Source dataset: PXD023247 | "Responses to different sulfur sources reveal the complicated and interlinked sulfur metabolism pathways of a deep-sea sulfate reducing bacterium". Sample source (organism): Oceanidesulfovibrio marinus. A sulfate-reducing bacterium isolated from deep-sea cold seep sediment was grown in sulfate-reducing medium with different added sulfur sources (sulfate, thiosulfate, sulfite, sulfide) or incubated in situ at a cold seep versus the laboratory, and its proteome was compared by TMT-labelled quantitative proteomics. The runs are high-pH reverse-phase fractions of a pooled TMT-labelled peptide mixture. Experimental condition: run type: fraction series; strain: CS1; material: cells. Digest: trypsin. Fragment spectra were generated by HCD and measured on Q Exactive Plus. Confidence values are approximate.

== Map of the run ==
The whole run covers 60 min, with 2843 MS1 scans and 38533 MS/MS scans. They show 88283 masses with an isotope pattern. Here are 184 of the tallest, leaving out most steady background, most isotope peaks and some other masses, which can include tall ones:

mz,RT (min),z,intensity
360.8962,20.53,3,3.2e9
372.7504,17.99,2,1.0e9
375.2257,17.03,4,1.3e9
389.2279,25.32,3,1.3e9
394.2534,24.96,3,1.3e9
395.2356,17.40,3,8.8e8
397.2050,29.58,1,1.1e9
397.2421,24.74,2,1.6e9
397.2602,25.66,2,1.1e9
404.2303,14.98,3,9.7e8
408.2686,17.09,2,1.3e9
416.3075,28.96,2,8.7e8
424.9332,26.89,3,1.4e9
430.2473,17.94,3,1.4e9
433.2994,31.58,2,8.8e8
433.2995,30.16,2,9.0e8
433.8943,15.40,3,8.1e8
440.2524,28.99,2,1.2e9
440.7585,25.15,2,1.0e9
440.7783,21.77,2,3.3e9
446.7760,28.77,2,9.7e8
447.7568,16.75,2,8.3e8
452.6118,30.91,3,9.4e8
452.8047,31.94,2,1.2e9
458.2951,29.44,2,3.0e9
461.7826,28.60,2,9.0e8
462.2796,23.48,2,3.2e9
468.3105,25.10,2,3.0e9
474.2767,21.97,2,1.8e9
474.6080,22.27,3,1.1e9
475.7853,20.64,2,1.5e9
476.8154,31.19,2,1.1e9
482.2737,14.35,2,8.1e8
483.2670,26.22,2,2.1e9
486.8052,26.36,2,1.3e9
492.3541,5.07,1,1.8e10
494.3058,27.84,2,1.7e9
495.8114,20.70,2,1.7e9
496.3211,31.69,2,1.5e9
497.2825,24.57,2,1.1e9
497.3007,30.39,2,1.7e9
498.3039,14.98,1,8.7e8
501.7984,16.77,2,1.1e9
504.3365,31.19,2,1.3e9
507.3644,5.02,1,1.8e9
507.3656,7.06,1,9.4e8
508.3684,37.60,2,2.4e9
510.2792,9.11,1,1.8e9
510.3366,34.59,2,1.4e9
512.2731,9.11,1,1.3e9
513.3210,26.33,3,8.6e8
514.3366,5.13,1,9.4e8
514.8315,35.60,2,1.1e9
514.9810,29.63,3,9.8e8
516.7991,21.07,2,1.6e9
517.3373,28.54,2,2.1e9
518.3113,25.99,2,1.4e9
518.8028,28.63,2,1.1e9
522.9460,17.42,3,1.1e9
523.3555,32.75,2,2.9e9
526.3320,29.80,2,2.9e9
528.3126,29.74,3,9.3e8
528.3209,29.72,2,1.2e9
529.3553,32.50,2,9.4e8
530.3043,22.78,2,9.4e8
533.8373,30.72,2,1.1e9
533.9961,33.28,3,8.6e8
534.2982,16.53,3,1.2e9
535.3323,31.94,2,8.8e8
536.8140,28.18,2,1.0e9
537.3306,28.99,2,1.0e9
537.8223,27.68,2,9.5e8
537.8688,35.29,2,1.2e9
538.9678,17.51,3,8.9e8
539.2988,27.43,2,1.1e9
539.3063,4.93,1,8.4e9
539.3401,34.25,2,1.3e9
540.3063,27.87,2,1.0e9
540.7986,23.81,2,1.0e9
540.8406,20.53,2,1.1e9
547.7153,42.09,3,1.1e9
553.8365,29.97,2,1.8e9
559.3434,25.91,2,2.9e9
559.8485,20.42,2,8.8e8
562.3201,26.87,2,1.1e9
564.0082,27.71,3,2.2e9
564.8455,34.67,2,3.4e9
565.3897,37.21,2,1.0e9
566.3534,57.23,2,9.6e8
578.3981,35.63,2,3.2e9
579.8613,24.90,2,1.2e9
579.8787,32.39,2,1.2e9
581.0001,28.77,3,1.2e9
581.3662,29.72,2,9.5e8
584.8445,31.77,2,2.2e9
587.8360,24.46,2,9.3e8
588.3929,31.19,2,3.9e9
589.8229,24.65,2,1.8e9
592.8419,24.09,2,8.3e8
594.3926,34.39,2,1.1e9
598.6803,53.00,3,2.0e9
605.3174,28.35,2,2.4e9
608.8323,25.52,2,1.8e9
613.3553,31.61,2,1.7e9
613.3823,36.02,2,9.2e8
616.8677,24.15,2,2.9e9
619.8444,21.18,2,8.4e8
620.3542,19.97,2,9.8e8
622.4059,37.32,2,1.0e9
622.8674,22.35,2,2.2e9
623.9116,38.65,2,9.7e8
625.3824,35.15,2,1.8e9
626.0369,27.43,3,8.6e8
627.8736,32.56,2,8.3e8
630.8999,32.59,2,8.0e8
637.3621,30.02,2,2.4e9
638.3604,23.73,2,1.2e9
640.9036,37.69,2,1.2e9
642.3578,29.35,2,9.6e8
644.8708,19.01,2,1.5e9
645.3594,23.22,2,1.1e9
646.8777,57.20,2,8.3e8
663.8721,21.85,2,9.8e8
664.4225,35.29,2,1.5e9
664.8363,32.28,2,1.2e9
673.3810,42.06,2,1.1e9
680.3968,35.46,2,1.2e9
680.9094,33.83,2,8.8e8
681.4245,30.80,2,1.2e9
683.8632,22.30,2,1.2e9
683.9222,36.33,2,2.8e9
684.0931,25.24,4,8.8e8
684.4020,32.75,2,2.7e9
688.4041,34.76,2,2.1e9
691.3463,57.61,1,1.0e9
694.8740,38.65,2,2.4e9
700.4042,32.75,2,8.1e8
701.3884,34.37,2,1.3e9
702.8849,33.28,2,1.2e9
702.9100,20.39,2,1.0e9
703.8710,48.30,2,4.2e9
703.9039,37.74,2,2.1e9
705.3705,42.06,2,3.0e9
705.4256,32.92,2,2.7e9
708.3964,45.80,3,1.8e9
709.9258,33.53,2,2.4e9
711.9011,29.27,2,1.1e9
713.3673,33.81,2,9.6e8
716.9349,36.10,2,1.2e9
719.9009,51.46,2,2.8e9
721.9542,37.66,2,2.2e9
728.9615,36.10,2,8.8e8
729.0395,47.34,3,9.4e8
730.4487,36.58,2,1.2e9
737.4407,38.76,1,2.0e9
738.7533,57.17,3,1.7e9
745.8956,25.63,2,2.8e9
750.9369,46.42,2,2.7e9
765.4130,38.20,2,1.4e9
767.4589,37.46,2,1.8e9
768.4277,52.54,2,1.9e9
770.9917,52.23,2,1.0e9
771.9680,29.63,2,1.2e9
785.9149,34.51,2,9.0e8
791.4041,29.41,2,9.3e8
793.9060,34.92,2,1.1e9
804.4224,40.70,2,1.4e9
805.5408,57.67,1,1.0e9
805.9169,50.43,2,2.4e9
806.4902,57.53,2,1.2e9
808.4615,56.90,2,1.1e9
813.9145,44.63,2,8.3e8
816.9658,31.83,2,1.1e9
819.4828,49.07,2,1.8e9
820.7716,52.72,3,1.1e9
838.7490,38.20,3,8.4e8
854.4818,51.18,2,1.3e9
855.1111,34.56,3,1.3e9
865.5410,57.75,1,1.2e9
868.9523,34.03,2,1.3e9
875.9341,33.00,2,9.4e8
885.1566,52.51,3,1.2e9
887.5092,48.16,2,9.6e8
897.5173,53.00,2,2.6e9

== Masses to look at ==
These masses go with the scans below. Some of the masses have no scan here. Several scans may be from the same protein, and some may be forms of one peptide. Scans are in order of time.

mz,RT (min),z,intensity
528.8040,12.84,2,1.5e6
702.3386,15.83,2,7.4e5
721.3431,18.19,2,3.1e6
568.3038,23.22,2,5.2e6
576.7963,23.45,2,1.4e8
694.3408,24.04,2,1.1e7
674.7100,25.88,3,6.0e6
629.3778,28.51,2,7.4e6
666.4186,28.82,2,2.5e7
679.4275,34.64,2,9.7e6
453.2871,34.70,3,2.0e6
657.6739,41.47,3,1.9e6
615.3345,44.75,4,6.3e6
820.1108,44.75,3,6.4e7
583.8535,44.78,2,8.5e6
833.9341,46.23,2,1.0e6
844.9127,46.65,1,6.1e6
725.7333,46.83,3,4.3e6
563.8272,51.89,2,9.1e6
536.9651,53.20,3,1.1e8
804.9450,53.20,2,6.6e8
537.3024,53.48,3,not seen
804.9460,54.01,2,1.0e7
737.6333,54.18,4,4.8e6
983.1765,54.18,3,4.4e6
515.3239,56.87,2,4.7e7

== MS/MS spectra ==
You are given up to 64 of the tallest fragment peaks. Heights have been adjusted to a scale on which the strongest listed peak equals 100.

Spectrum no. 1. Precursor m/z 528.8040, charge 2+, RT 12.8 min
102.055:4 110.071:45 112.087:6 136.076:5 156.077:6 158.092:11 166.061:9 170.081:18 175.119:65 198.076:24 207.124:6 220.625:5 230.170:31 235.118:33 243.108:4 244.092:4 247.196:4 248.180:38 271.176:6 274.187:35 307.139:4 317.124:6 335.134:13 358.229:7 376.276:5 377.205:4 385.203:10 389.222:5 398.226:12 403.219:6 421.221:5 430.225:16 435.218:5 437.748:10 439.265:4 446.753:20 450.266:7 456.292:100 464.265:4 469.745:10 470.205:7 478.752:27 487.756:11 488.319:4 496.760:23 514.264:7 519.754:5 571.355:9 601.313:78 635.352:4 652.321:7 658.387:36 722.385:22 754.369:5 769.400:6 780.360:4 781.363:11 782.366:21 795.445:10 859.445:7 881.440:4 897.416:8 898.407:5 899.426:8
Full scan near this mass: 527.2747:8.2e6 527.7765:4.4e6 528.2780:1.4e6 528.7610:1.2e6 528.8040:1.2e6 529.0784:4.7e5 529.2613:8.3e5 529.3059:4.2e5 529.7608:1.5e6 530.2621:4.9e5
Peptide call: [+229.1629]-QGADPALR
Match probability: 95%
Could also be: none
Labelled peaks:
y4: 456.292
b4: 601.313
y1: 175.119
tag ion: 230.170
b2-NH3: 398.226
y1-NH3: 158.092
b1: 358.229
y2-NH3: 271.176
imm. R-NH3: 112.087
b6: 769.400
y4-NH3: 439.265
int. GAD: 244.092

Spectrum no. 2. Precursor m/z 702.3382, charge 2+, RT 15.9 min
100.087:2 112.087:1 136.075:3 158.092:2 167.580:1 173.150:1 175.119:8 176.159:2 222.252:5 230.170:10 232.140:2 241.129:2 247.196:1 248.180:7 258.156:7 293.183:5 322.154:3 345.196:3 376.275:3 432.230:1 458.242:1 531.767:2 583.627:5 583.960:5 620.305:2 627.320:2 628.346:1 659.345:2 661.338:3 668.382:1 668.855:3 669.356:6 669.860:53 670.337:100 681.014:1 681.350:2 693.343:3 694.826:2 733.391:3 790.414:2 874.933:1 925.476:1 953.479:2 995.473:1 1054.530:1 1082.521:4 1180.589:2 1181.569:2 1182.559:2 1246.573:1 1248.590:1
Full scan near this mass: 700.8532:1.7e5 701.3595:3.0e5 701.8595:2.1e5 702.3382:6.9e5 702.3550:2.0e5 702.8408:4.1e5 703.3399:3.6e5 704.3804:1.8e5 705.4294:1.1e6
Peptide call: [+229.1629]-N[+0.9840]SSTLGYEM[+15.9949]R
Match probability: 90%
Could also be: none
Labelled peaks:
prec-CH4SO^2: 670.337
tag ion: 230.170
y1: 175.119
y2-CH4SO: 258.156
b8: 1082.521
imm. Y: 136.075
b1: 345.196
y2: 322.154
b5: 733.391
b6: 790.414
y1-NH3: 158.092
b7: 953.479
b4: 620.305
a8: 1054.530
y9-CH4SO: 995.473
b2: 432.230
a7: 925.476
imm. R-NH3: 112.087

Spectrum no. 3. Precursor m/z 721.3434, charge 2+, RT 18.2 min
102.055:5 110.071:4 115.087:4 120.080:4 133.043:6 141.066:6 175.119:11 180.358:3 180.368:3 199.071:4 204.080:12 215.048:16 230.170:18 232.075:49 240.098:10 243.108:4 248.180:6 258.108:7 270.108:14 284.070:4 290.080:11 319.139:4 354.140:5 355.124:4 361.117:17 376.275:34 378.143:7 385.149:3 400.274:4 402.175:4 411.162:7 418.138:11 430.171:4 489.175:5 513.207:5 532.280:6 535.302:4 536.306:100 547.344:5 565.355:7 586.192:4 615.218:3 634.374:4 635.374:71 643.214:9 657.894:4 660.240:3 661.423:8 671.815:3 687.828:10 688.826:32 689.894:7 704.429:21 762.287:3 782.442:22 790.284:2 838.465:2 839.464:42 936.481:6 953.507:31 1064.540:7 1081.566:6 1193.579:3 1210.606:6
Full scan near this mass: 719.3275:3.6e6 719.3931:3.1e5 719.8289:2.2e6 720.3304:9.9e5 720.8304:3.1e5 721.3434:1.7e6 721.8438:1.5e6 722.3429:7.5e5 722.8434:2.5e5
Peptide call: AC[+57.0215]EQNGFVC[+57.0215]K[+229.1629]
Match probability: 99%
Could also be: none
Labelled peaks:
y2: 536.306
y3: 635.374
b2: 232.075
y5: 839.464
y1: 376.275
y6: 953.507
y4: 782.442
tag ion: 230.170
b3: 361.117
a2: 204.080
int. C[+57.0215]EQ: 418.138
int. C[+57.0215]E: 290.080
int. EQ-H2O: 240.098
b6-NH3: 643.214
y7-NH3: 1064.540
int. EQ: 258.108
y7: 1081.566
y8: 1210.606
imm. C(cam): 133.043
y6-NH3: 936.481
imm. E: 102.055
b4: 489.175
b5-NH3: 586.192
int. QN: 243.108
imm. F: 120.080
int. NGF: 319.139
b6: 660.240
y8-NH3: 1193.579
b7-NH3: 790.284

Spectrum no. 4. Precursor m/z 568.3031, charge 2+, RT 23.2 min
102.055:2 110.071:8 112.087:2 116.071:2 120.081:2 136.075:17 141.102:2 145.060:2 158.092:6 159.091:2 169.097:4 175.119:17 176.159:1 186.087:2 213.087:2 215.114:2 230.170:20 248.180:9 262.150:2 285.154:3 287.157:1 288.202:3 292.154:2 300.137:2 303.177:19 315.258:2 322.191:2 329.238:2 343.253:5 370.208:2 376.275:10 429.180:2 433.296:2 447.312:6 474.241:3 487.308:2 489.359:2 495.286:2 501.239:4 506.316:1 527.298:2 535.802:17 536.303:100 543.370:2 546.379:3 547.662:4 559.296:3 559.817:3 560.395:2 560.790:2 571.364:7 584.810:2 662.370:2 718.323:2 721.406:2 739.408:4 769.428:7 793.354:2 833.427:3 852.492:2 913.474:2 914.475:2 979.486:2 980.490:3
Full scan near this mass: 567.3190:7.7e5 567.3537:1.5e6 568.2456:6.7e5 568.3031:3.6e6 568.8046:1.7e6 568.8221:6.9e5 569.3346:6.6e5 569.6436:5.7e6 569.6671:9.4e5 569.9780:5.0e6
Peptide call: [+229.1629]-LLDM[+15.9949]DAGR
Match probability: 95%
Could also be: none
Labelled peaks:
prec-CH4SO^2: 536.303
tag ion: 230.170
y3: 303.177
y1: 175.119
b5-CH4SO: 769.428
b3: 571.364
y1-NH3: 158.092
b1: 343.253
y5-CH4SO: 501.239
b5: 833.427
prec-H2O^2: 559.296
a1: 315.258
imm. R-NH3: 112.087
a3: 543.370
y7: 793.354
y2-NH3: 215.114

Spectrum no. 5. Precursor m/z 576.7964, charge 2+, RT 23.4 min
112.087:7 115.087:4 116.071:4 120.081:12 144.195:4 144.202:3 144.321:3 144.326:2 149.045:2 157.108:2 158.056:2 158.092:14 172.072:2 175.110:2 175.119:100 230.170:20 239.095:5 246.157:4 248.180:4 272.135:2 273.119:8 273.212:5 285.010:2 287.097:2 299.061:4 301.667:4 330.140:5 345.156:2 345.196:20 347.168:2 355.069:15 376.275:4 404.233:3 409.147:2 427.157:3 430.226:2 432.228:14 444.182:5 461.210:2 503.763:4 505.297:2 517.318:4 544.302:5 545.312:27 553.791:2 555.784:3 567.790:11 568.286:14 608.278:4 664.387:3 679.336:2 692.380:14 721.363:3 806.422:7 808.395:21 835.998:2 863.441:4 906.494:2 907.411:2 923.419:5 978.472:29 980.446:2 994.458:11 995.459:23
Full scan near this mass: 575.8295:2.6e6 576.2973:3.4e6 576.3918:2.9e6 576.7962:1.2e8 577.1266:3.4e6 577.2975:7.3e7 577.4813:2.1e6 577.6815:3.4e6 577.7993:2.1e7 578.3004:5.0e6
Peptide call: [+229.1629]-DSLFNGDR
Match probability: 99%
Could also be: none
Labelled peaks:
y1: 175.119
b7: 978.472
b3: 545.312
y7: 808.395
b1: 345.196
tag ion: 230.170
y1-NH3: 158.092
b2: 432.228
prec-NH3^2: 568.286
b4: 692.380
imm. F: 120.081
prec-H2O^2: 567.790
y2-NH3: 273.119
imm. R-NH3: 112.087
b5: 806.422
y3-NH3: 330.140
y4-NH3: 444.182
a3: 517.318
y5: 608.278
b6: 863.441
a4: 664.387
a2: 404.233
y6: 721.363
int. NGD: 287.097
y4: 461.210
y3: 347.168
y1-H2O: 157.108
int. NG: 172.072
y2-H2O: 272.135

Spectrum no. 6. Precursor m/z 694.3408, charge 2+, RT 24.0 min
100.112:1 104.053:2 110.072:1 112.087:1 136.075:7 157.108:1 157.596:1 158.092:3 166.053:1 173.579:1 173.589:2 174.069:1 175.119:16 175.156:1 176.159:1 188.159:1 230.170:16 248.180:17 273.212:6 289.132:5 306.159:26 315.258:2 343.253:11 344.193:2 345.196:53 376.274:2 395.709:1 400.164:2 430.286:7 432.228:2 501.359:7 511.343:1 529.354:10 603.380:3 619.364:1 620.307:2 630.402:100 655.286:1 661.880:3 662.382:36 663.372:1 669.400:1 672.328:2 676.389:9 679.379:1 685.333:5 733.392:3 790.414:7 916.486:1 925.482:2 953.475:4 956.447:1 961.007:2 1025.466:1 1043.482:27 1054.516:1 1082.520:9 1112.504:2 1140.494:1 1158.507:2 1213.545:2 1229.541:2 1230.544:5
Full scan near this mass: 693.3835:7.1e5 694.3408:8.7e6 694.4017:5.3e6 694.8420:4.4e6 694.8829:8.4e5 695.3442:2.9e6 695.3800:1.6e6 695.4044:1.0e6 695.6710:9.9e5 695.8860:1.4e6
Relative to scan 2, this peptide measures about 15.99 Da lighter. The peaks in common include that scan's b1, b2, b4, b5, b6, b7, b8 and y1. Moved by the same mass: that scan's y2 to 306.159.
Peptide call: [+229.1629]-N[+0.9840]SSTLGYEMR
Match probability: 99%
Could also be: none
Labelled peaks:
b1: 345.196
y9: 1043.482
y2: 306.159
tag ion: 230.170
y1: 175.119
b8: 1082.520
imm. Y: 136.075
b6: 790.414
prec-H2O^2: 685.333
y2-NH3: 289.132
b7: 953.475
y1-NH3: 158.092
b5: 733.392
b4: 620.307
b2: 432.228
imm. M: 104.053
a7: 925.482
a8: 1054.516
imm. R-NH3: 112.087
y5: 655.286
y9-H2O: 1025.466
y8: 956.447
y1-H2O: 157.108

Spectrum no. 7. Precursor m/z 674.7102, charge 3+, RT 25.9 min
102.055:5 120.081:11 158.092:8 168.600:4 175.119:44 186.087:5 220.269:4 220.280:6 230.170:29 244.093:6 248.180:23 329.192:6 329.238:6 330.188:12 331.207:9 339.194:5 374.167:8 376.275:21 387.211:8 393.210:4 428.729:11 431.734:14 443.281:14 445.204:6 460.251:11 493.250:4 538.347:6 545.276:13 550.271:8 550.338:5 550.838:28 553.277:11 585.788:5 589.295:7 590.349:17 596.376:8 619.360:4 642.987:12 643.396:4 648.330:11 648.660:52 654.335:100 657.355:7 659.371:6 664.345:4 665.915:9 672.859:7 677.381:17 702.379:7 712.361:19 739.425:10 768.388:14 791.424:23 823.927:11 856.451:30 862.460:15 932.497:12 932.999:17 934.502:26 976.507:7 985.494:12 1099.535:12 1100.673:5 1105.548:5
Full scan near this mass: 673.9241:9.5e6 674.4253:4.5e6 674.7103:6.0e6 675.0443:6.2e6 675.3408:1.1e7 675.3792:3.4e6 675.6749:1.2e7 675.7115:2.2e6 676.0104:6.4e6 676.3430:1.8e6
Peptide call: [+229.1629]-AEDLC[+57.0215]EVK[+229.1629]QDK[+229.1629]
Match probability: 90%
Could also be: none
Labelled peaks:
tag ion: 230.170
y1: 376.275
b3: 545.276
b10^2: 823.927
y8^2: 739.425
b8^2: 702.379
y5^2: 538.347
imm. E: 102.055
y3: 619.360

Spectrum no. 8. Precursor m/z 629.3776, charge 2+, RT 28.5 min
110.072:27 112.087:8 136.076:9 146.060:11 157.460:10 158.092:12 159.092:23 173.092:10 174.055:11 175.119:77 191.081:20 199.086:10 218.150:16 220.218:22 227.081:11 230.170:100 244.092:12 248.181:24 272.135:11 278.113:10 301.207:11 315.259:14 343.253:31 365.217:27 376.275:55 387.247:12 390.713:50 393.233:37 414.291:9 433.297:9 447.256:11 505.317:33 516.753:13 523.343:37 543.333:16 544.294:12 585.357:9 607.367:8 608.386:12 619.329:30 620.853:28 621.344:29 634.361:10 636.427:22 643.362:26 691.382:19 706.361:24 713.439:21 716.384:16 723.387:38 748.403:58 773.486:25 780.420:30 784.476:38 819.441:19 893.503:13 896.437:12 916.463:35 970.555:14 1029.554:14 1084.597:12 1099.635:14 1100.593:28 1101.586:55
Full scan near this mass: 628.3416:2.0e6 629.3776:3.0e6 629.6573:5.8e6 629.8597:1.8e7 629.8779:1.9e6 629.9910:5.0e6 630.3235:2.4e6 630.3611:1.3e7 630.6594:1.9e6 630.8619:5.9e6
Peptide call: [+229.1629]-AGNLVNATLR
Match probability: 60%
Could also be: other, probability 40%
Labelled peaks:
tag ion: 230.170
y1: 175.119
prec-NH3^2: 620.853
b8: 970.555
y1-NH3: 158.092
b1: 301.207
b4: 585.357
imm. R-NH3: 112.087

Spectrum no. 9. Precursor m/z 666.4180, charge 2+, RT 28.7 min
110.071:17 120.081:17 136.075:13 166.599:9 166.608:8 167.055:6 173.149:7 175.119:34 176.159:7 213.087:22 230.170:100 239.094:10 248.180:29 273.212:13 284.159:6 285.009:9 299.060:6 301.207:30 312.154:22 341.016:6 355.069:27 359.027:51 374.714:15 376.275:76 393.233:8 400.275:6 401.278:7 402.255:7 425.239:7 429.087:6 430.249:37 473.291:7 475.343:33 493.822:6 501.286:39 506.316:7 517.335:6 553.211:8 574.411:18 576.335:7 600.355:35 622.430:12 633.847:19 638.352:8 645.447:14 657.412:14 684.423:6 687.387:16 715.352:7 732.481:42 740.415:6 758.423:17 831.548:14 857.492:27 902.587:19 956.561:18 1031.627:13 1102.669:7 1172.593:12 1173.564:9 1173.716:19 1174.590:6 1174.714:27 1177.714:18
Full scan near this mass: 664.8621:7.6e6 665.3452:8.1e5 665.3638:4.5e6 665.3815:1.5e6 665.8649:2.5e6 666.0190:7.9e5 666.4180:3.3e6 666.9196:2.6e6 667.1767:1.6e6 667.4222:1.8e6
Peptide call: [+229.1629]-AEAVSAVVK[+229.1629]
Match probability: 99%
Could also be: none
Labelled peaks:
tag ion: 230.170
y1: 376.275
y5: 732.481
b3: 501.286
b2: 430.249
b4: 600.355
y2: 475.343
b1: 301.207
b7: 857.492
y7: 902.587
b8: 956.561
y3: 574.411
b6: 758.423
b5: 687.387
y6: 831.548
y4: 645.447
prec-H2O^2: 657.412
a1: 273.212
y8: 1031.627
a2: 402.255
a3: 473.291
b6-H2O: 740.415

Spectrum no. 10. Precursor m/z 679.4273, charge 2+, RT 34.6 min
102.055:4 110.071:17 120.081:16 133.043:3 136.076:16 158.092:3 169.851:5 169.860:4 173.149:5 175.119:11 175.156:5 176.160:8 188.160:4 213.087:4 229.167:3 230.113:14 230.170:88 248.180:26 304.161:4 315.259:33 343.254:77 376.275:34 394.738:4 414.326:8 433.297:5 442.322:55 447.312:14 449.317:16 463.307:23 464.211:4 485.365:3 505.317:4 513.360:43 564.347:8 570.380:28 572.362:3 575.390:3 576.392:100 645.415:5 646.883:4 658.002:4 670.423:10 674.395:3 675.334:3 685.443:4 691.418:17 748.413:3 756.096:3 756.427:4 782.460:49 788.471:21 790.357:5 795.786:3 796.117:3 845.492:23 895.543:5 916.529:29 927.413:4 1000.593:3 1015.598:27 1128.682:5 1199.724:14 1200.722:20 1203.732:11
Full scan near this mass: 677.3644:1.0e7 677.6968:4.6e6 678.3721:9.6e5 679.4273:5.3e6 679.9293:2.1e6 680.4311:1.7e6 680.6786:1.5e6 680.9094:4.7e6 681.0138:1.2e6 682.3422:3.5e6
Peptide call: [+229.1629]-IVAGPN[+0.9840]LSK[+229.1629]
Match probability: 99%
Could also be: none
Labelled peaks:
y3: 576.392
tag ion: 230.170
b1: 343.254
b2: 442.322
b6: 782.460
b3: 513.360
y1: 376.275
a1: 315.259
y7: 916.529
b4: 570.380
y8: 1015.598
y6: 845.492
y2: 463.307
y5: 788.471
y4: 691.418
prec-H2O^2: 670.423
a2: 414.326
b7: 895.543
y5^2: 394.738
int. PN[+0.9840]: 213.087
a3: 485.365
y4-NH3: 674.395

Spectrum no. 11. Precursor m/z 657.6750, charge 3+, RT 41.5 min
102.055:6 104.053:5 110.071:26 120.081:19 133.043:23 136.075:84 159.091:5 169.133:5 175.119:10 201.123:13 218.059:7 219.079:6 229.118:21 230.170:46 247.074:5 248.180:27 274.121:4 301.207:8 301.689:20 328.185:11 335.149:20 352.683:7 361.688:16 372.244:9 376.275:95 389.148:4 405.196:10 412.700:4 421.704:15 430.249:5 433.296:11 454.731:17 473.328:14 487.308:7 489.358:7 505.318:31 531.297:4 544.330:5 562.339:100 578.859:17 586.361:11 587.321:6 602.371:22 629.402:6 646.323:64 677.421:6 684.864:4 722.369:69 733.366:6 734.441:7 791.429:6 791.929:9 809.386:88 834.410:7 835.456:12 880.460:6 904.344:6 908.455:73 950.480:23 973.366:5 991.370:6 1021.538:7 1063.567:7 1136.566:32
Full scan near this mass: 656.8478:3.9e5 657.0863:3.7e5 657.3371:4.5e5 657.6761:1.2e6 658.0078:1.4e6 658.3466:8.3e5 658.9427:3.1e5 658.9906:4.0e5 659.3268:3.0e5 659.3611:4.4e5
Peptide call: [+229.1629]-EATDYVIN[+0.9840]LC[+57.0215]GEK[+229.1629]
Match probability: 98%
Could also be: none
Labelled peaks:
y3: 562.339
y1: 376.275
b5: 809.386
imm. Y: 136.075
b6: 908.455
y4: 722.369
b4: 646.323
tag ion: 230.170
b8: 1136.566
y2: 505.318
y6: 950.480
imm. C(cam): 133.043
int. IN[+0.9840]: 229.118
y4^2: 361.688
int. IN[+0.9840]-CO: 201.123
y5: 835.456
int. VIN[+0.9840]: 328.185
b7: 1021.538
y2-H2O: 487.308
y7: 1063.567
int. C[+57.0215]G: 218.059
y4-H2O^2: 352.683
a6: 880.460
imm. E: 102.055
y3-H2O: 544.330
b2: 430.249
b3: 531.297
int. N[+0.9840]LC[+57.0215]: 389.148
int. LC[+57.0215]: 274.121

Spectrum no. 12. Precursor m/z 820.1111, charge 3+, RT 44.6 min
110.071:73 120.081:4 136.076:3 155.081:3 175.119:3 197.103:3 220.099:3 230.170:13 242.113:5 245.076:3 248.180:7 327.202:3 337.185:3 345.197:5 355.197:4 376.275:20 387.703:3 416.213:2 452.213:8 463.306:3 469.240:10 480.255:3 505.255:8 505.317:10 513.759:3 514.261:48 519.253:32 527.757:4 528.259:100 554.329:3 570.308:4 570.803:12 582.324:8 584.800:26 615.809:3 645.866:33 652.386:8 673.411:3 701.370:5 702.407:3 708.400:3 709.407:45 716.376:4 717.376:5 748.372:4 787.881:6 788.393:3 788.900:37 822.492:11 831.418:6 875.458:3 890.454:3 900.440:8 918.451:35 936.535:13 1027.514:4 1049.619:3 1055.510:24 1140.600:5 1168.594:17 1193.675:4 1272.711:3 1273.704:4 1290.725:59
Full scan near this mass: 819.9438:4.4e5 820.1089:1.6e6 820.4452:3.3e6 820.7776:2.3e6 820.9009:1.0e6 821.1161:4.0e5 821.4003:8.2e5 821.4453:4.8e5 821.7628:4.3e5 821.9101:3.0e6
Peptide call: [+229.1629]-DGPAFGGSHIPGSLNIGFEK[+229.1629]
Match probability: 99%
Could also be: none
Labelled peaks:
b9^2: 528.259
imm. H: 110.071
y10: 1290.725
y4: 709.407
b8: 918.451
y10^2: 645.866
b9-H2O^2: 519.253
b10^2: 584.800
b9: 1055.510
y1: 376.275
b10: 1168.594
tag ion: 230.170
y6: 936.535
y5: 822.492
int. PGSLN: 469.240
y2: 505.317
y3: 652.386
int. PGSLNI: 582.324
b8-H2O: 900.440
b7: 831.418
b5: 717.376
int. PGS: 242.113
b1: 345.197
a10: 1140.600
imm. F: 120.081
b4: 570.308
int. IPGS: 355.197
y10-NH3: 1273.704
y9: 1193.675
a9: 1027.514
y7: 1049.619
int. GP: 155.081
a8: 890.454
y10-H2O: 1272.711
y11^2: 702.407
b16^2: 875.458

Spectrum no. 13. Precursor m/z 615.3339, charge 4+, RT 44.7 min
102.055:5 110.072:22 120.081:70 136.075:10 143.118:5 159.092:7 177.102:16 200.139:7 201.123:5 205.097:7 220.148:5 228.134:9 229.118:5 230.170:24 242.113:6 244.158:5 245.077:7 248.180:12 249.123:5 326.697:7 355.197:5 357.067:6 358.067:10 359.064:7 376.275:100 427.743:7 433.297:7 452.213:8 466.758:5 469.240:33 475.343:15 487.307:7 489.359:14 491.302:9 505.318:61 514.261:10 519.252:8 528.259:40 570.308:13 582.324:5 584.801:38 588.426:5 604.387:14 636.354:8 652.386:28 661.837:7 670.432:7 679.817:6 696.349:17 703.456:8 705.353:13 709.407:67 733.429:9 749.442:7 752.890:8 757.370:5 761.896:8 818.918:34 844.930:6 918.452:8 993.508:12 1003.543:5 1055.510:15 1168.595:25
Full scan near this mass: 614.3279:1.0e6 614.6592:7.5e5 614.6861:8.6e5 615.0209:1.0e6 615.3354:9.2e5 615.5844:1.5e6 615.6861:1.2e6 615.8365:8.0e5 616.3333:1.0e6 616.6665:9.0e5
Same neutral mass as scan 12, in a different charge state and at about the same time. Shared peaks include that scan's b9, b9^2, b10, b10^2, y1, y2, y3 and y4.
Peptide call: [+229.1629]-DGPAFGGSHIPGSLNIGFEK[+229.1629]
Match probability: 99%
Could also be: none
Labelled peaks:
y1: 376.275
imm. F: 120.081
y4: 709.407
y2: 505.318
b9^2: 528.259
b10^2: 584.801
b15^2: 818.918
int. PGSLN: 469.240
y3: 652.386
b10: 1168.595
tag ion: 230.170
imm. H: 110.072
b13-H2O^2: 696.349
int. FG-CO: 177.102
b9: 1055.510
b13^2: 705.353
b4: 570.308
int. LN: 228.134
b9-H2O^2: 519.252
b8: 918.452
b14-H2O^2: 752.890
b14^2: 761.896
int. LN-CO: 200.139
int. FG: 205.097
y2-H2O: 487.307
y3^2: 326.697
b12^2: 661.837
int. PGS: 242.113
imm. E: 102.055
int. PGSLNI: 582.324
int. SL: 201.123
int. IPGS: 355.197
y2-H2O^2: 244.158

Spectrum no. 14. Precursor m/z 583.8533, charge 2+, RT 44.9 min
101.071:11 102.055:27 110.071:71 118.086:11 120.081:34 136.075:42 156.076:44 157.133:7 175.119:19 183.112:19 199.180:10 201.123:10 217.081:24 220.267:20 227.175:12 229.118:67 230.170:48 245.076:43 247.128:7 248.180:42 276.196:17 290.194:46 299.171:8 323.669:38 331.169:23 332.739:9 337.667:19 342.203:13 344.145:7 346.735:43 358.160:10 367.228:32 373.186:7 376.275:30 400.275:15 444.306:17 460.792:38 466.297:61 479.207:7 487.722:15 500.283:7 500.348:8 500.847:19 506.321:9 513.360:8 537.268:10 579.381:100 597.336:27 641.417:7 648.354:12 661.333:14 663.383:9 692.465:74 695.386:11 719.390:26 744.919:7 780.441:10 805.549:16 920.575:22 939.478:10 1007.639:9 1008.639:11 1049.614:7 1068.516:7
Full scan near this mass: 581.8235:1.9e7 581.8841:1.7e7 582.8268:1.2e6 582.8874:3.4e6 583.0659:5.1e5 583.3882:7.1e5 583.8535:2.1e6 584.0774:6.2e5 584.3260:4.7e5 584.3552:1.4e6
Peptide call: [+229.1629]-HVLLLDEV
Match probability: 99%
Could also be: none
Labelled peaks:
b3: 579.381
b4: 692.465
imm. H: 110.071
y2-H2O: 229.118
b2: 466.297
tag ion: 230.170
b4^2: 346.735
b6^2: 460.792
b1: 367.228
imm. E: 102.055
b6: 920.575
b5: 805.549
int. LLD: 342.203
y1: 118.086
int. LDE: 358.160
y3-H2O: 344.145
b7: 1049.614
y2: 247.128

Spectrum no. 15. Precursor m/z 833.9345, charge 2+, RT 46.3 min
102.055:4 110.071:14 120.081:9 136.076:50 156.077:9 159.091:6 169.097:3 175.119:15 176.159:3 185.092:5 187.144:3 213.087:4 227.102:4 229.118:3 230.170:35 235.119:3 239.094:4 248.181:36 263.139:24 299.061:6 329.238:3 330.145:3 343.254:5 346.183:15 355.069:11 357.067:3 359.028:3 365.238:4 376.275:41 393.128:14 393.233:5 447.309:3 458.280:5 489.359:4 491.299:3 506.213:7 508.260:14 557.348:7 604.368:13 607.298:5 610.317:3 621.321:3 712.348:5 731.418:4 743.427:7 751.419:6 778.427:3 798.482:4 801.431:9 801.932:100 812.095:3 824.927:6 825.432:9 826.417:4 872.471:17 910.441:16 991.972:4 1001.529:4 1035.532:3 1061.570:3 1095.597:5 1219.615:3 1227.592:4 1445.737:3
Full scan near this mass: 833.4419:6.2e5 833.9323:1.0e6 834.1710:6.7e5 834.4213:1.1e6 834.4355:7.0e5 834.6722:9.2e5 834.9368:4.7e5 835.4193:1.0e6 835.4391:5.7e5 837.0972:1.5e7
Peptide call: [+229.1629]-YDGFLGFM[+15.9949]DK[+229.1629]
Match probability: 99%
Could also be: none
Labelled peaks:
prec-CH4SO^2: 801.932
imm. Y: 136.076
y1: 376.275
tag ion: 230.170
b2: 508.260
b5: 825.432
imm. F: 120.081
prec-H2O^2: 824.927
b4: 712.348
b1: 393.233
y8-CH4SO: 1095.597
b9-CH4SO: 1227.592
a1: 365.238
y5-CH4SO: 778.427
y2: 491.299

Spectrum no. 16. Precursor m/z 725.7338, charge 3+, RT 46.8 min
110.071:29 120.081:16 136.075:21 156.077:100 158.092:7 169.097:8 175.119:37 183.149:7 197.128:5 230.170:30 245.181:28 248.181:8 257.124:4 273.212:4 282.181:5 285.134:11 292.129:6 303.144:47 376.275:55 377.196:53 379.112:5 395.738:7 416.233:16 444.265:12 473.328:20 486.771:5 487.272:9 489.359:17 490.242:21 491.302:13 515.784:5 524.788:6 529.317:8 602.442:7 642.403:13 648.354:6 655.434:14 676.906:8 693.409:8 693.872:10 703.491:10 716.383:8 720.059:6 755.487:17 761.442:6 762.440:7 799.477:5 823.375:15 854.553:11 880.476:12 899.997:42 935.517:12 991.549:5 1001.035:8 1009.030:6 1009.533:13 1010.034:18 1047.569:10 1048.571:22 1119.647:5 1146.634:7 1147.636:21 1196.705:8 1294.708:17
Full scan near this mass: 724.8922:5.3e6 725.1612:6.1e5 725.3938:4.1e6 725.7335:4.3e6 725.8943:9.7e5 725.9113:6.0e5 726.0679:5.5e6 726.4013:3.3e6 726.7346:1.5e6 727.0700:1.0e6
Peptide call: [+229.1629]-ADILLVVQDRPAYDAMR
Match probability: 99%
Could also be: none
Labelled peaks:
y3: 377.196
b14^2: 899.997
y1: 175.119
tag ion: 230.170
y8^2: 490.242
imm. Y: 136.075
b5: 755.487
b2: 416.233
y7: 823.375
b4: 642.403
b15^2: 935.517
y15^2: 880.476
b6: 854.553
b10^2: 676.906
b9: 1196.705
b16^2: 1001.035
b3: 529.317
y1-NH3: 158.092
prec-NH3^3: 720.059
a1: 273.212

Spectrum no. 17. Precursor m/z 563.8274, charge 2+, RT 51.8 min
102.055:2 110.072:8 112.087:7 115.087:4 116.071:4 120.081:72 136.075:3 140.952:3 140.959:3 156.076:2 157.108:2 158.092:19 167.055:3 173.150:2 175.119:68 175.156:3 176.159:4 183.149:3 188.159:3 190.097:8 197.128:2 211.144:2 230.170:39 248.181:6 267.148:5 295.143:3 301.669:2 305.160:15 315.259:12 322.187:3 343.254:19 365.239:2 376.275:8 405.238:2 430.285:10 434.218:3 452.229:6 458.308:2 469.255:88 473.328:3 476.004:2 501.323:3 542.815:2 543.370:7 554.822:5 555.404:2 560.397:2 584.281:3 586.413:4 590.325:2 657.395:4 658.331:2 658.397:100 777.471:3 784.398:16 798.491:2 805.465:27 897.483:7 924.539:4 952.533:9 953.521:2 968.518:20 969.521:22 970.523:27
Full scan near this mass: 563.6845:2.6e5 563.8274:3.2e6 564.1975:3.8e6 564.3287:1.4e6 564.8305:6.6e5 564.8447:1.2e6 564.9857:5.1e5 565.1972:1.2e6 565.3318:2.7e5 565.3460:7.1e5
Peptide call: [+229.1629]-LSLDFFR
Match probability: 99%
Could also be: none
Labelled peaks:
b4: 658.397
y3: 469.255
imm. F: 120.081
y1: 175.119
tag ion: 230.170
b5: 805.465
y1-NH3: 158.092
b1: 343.254
y6: 784.398
y2-NH3: 305.160
a1: 315.259
b2: 430.285
b6: 952.533
imm. R-NH3: 112.087
b3: 543.370
y3-NH3: 452.229
int. FF-CO: 267.148
prec-H2O^2: 554.822
a6: 924.539
a5: 777.471
y4: 584.281
int. FF: 295.143
y2: 322.187
y1-H2O: 157.108

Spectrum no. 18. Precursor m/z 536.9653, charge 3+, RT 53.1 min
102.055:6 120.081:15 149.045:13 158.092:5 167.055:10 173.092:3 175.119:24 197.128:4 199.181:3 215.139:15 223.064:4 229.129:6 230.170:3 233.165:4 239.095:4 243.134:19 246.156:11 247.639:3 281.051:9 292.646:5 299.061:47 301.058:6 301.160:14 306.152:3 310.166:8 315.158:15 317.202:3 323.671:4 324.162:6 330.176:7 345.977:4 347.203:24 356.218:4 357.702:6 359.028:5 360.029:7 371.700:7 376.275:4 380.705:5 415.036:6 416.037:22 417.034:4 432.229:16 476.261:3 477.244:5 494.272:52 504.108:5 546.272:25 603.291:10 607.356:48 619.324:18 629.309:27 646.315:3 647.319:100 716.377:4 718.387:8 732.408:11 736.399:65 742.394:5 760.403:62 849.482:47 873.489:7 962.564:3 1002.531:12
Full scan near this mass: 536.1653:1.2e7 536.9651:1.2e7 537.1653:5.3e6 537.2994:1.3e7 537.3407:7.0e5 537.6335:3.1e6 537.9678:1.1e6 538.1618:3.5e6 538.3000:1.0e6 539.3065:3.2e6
Peptide call: [+229.1629]-SDNTLIELFTAR
Match probability: 99%
Could also be: none
Labelled peaks:
b4: 647.319
y6: 736.399
b5: 760.403
y4: 494.272
y5: 607.356
y7: 849.482
b4-H2O: 629.309
b3: 546.272
y1: 175.119
y3: 347.203
int. IE: 243.134
a4: 619.324
b2: 432.229
imm. F: 120.081
int. TL: 215.139
b7: 1002.531
y2: 246.156
a5: 732.408
y6-H2O: 718.387
b6: 873.489
y3-NH3: 330.176
y2-NH3: 229.129
imm. E: 102.055
y1-NH3: 158.092
y4-NH3: 477.244
b5-H2O: 742.394
int. LIE: 356.218
int. TL-H2O: 197.128
tag ion: 230.170
int. TA: 173.092
y8: 962.564
b1: 317.202
y4-H2O: 476.261
y4^2: 247.639

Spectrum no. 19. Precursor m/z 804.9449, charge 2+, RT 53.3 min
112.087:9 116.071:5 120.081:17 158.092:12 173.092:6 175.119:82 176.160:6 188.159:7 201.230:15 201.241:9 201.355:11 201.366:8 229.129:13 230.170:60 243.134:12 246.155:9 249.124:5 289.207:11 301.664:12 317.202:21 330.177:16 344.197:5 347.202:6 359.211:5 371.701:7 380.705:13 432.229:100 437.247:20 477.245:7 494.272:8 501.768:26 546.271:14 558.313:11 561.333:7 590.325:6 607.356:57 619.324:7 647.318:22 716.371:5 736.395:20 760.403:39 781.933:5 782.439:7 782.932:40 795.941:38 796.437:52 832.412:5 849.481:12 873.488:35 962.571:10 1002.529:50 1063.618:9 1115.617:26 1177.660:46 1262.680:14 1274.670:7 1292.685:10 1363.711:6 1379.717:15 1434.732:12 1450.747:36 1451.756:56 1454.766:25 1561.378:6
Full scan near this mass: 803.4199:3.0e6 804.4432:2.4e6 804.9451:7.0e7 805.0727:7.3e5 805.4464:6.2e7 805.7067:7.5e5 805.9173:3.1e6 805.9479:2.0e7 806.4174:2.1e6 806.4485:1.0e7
The same neutral mass as scan 18, in a different charge state and at about the same time. Recurring here: scan 18's y1, y2, y3, y4, y5, y6, y7 and y8.
Peptide call: [+229.1629]-SDNTLIELFTAR
Match probability: 99%
Could also be: none
Labelled peaks:
b2: 432.229
y1: 175.119
tag ion: 230.170
y5: 607.356
prec-NH3^2: 796.437
b7: 1002.529
y10: 1177.660
b5: 760.403
prec-H2O^2: 795.941
b6: 873.488
b8: 1115.617
b4: 647.318
b1: 317.202
y6: 736.395
imm. F: 120.081
y3-NH3: 330.177
b9: 1262.680
b3: 546.271
y2-NH3: 229.129
int. IE: 243.134
y1-NH3: 158.092
y7: 849.481
a1: 289.207
y8: 962.571
y11: 1292.685
y9: 1063.618
y2: 246.155
imm. R-NH3: 112.087
y4: 494.272
y11-H2O: 1274.670
y4-NH3: 477.245
a4: 619.324
y5-NH3: 590.325
y3: 347.202
int. TA: 173.092
int. FT: 249.124

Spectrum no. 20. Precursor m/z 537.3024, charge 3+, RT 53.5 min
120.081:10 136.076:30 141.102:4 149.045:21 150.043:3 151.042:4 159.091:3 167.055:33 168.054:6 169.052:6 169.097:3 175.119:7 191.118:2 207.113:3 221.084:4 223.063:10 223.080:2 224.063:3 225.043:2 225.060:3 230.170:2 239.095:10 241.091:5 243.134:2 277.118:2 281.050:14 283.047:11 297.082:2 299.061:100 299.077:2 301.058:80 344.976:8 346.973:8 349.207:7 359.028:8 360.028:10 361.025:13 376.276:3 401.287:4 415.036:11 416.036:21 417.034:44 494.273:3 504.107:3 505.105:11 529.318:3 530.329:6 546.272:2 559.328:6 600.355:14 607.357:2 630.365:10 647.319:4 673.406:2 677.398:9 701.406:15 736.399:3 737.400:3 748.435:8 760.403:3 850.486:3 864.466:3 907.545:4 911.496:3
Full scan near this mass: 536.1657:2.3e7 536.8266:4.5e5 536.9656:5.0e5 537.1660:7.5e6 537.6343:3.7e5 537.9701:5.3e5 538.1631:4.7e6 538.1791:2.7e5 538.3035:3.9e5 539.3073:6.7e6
Peptide call: [+229.1629]-SDNTLIELFTAR picked at isotope +1
Match probability: 60%
Could also be: other, probability 40%
Labelled peaks:
imm. F: 120.081
y1: 175.119
b4: 647.319
b5: 760.403
y6 iso1: 737.400
y4: 494.273
y6: 736.399
tag ion: 230.170
y5: 607.357
b3: 546.272

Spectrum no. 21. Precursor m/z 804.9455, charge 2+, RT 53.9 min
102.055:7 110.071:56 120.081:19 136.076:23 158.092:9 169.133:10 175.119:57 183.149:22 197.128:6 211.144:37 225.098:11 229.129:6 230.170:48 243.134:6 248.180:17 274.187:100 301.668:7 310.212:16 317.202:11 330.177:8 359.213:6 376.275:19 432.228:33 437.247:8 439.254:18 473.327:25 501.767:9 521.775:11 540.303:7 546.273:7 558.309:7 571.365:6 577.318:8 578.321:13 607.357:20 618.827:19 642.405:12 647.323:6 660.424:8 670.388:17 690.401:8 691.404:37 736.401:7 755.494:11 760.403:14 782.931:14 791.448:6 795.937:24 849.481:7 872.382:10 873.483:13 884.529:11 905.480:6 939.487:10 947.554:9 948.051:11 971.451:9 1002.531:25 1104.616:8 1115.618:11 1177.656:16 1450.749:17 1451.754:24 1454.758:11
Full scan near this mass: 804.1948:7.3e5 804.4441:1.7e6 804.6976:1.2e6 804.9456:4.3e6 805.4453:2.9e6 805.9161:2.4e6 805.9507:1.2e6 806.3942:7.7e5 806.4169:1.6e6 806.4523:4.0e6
The same precursor as scan 19. The peaks in common include that scan's b6, b7, b8, y1, y5, y6, y7 and y10.
Peptide call: [+229.1629]-SDNTLIELFTAR
Match probability: 99%
Could also be: none
Labelled peaks:
y1: 175.119
tag ion: 230.170
b2: 432.228
b7: 1002.531
prec-H2O^2: 795.937
y5: 607.357
imm. F: 120.081
y10: 1177.656
b5: 760.403
b6: 873.483
b8: 1115.618
b1: 317.202
y1-NH3: 158.092
y3-NH3: 330.177
y7: 849.481
imm. E: 102.055
y6: 736.401
b3: 546.273
b4: 647.323
y2-NH3: 229.129

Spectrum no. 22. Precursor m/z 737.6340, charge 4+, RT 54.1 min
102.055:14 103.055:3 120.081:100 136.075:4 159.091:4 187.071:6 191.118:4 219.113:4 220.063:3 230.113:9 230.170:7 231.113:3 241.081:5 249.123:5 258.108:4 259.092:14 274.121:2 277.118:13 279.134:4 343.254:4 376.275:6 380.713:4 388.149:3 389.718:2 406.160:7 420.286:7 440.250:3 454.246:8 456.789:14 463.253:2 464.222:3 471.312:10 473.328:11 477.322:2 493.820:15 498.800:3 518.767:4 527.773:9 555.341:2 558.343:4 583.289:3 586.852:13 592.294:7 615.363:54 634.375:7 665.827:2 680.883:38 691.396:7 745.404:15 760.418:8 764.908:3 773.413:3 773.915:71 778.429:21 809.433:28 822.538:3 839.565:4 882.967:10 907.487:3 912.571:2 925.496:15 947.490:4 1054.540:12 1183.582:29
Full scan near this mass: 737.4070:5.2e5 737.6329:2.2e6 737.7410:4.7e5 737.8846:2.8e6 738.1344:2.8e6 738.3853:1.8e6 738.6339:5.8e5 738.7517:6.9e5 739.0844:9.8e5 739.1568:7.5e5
Peptide call: [+229.1629]-LQYGSFEEFAGEMGGEFPLRPK[+229.1629]
Match probability: 99%
Could also be: none
Labelled peaks:
imm. F: 120.081
y12^2: 773.915
y9^2: 615.363
y10^2: 680.883
b8: 1183.582
y13^2: 809.433
b5: 778.429
y6^2: 493.820
b6: 925.496
y11^2: 745.404
imm. E: 102.055
int. EE: 259.092
y8^2: 586.852
int. FE: 277.118
b7: 1054.540
y2: 473.328
b2: 471.312
y14^2: 882.967
b5-H2O: 760.418
y5^2: 420.286
tag ion: 230.170
int. FEE: 406.160
b4: 691.396
b3: 634.375
y1: 376.275
int. GE: 187.071
int. FE-CO: 249.123
int. EE-H2O: 241.081
int. AGE: 258.108
int. FA: 219.113
int. FA-CO: 191.118
y7^2: 558.343
y5: 839.565
y15^2: 947.490
imm. Y: 136.075
b1: 343.254
int. FEE-H2O: 388.149
b6-H2O: 907.487
y12-H2O^2: 764.908
y5-NH3: 822.538

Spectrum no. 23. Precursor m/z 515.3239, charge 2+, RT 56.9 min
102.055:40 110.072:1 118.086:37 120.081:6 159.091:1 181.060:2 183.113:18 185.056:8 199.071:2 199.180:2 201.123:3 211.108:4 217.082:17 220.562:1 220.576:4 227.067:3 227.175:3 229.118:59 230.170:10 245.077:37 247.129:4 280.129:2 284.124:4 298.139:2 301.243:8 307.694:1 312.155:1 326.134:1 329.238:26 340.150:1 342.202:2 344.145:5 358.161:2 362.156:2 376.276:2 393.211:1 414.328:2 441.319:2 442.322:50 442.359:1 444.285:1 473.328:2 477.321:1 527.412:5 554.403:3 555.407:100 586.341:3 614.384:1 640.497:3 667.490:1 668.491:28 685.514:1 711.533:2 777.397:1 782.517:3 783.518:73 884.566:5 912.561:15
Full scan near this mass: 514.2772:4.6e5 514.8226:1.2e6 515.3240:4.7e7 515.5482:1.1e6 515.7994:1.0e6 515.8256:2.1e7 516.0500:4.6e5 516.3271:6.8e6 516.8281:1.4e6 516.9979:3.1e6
Compared with scan 14, the neutral mass is about 137.06 Da lighter. Recurring here: that scan's y1 and y2. Moved by the same mass: scan 14's b2 to 329.238 (b1 here), b3 to 442.322 (b2 here), b4 to 555.407 (b3 here), b5 to 668.491 (b4 here), b6 to 783.518 (b5 here).
Peptide call: [+229.1629]-VLLLDEV
Match probability: 98%
Could also be: none
Labelled peaks:
b3: 555.407
b5: 783.518
y2-H2O: 229.118
b2: 442.322
imm. E: 102.055
int. DE: 245.077
y1: 118.086
b4: 668.491
b1: 329.238
int. DE-CO: 217.082
b6: 912.561
tag ion: 230.170
a1: 301.243
a3: 527.412
y3-H2O: 344.145
a6: 884.566
y2: 247.129
int. DE-H2O: 227.067
int. LL: 227.175
a4: 640.497
int. LLD: 342.202
int. LDE: 358.161
y3: 362.156
int. LL-CO: 199.180
a2: 414.328
int. LDE-H2O: 340.150

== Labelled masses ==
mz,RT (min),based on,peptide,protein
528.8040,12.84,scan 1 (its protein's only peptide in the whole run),[+229.1629]-QGADPALR,Phospholipase (A0A6P1ZH04) (rests on one peptide)
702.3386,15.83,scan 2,[+229.1629]-N[+0.9840]SSTLGYEM[+15.9949]R,MBL fold metallo-hydrolase (A0ABX6NJG1)
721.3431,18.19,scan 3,AC[+57.0215]EQNGFVC[+57.0215]K[+229.1629],Lactate utilization protein (A0A6P1ZIQ6)
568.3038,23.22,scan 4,[+229.1629]-LLDM[+15.9949]DAGR,Extracellular solute-binding protein (A0A6P1ZH74)
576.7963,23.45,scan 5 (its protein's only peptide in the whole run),[+229.1629]-DSLFNGDR,Integration host factor subunit beta (A0A6P1ZEJ2) (rests on one peptide)
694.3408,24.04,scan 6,[+229.1629]-N[+0.9840]SSTLGYEMR,MBL fold metallo-hydrolase (A0ABX6NJG1)
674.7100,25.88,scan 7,[+229.1629]-AEDLC[+57.0215]EVK[+229.1629]QDK[+229.1629],Lactate utilization protein (A0A6P1ZIQ6)
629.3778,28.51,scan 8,[+229.1629]-AGNLVNATLR (uncertain),"Extracellular solute-binding protein (A0A6P1ZH74), if the peptide is right"
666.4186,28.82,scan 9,[+229.1629]-AEAVSAVVK[+229.1629],Lactate utilization protein (A0A6P1ZIQ6)
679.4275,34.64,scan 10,[+229.1629]-IVAGPN[+0.9840]LSK[+229.1629],Lactate utilization protein (A0A6P1ZIQ6)
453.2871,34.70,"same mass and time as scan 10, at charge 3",[+229.1629]-IVAGPN[+0.9840]LSK[+229.1629],Lactate utilization protein (A0A6P1ZIQ6)
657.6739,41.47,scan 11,[+229.1629]-EATDYVIN[+0.9840]LC[+57.0215]GEK[+229.1629],Lactate utilization protein (A0A6P1ZIQ6)
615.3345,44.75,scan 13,[+229.1629]-DGPAFGGSHIPGSLNIGFEK[+229.1629],MBL fold metallo-hydrolase (A0ABX6NJG1)
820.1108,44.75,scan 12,[+229.1629]-DGPAFGGSHIPGSLNIGFEK[+229.1629],MBL fold metallo-hydrolase (A0ABX6NJG1)
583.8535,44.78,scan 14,[+229.1629]-HVLLLDEV,Lactate utilization protein (A0A6P1ZIQ6)
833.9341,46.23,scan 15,[+229.1629]-YDGFLGFM[+15.9949]DK[+229.1629],Extracellular solute-binding protein (A0A6P1ZH74)
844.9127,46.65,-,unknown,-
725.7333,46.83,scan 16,[+229.1629]-ADILLVVQDRPAYDAMR,MBL fold metallo-hydrolase (A0ABX6NJG1)
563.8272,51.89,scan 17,[+229.1629]-LSLDFFR,Extracellular solute-binding protein (A0A6P1ZH74)
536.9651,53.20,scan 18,[+229.1629]-SDNTLIELFTAR,Lactate utilization protein (A0A6P1ZIQ6)
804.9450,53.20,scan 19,[+229.1629]-SDNTLIELFTAR,Lactate utilization protein (A0A6P1ZIQ6)
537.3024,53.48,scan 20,[+229.1629]-SDNTLIELFTAR picked at isotope +1 (uncertain),"Lactate utilization protein (A0A6P1ZIQ6), if the peptide is right"
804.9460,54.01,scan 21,[+229.1629]-SDNTLIELFTAR,Lactate utilization protein (A0A6P1ZIQ6)
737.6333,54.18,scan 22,[+229.1629]-LQYGSFEEFAGEMGGEFPLRPK[+229.1629],MBL fold metallo-hydrolase (A0ABX6NJG1)
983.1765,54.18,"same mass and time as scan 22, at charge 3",[+229.1629]-LQYGSFEEFAGEMGGEFPLRPK[+229.1629],MBL fold metallo-hydrolase (A0ABX6NJG1)
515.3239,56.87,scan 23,[+229.1629]-VLLLDEV,Lactate utilization protein (A0A6P1ZIQ6)

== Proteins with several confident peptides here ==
- Scans 2, 6, 12, 13, 16 and 22: 4 peptides of MBL fold metallo-hydrolase (E8L03_18580, A0ABX6NJG1). These scans cover residues 197-206, 211-232, 277-296 and 310-326 of its 462 residues.
- Scans 3, 7, 9, 10, 11, 14, 18, 19, 21 and 23: 8 peptides of Lactate utilization protein (DQK91_10510, A0A6P1ZIQ6). These scans cover residues 2-22, 29-41, 59-78, 87-96 and 202-209 of its 209 residues. Scan 20 may belong here too.
- Scans 4, 15 and 17: 3 peptides of Extracellular solute-binding protein (DQK91_08015, A0A6P1ZH74). These scans cover residues 187-194, 324-330 and 345-354 of its 393 residues. Scan 8 may belong here too.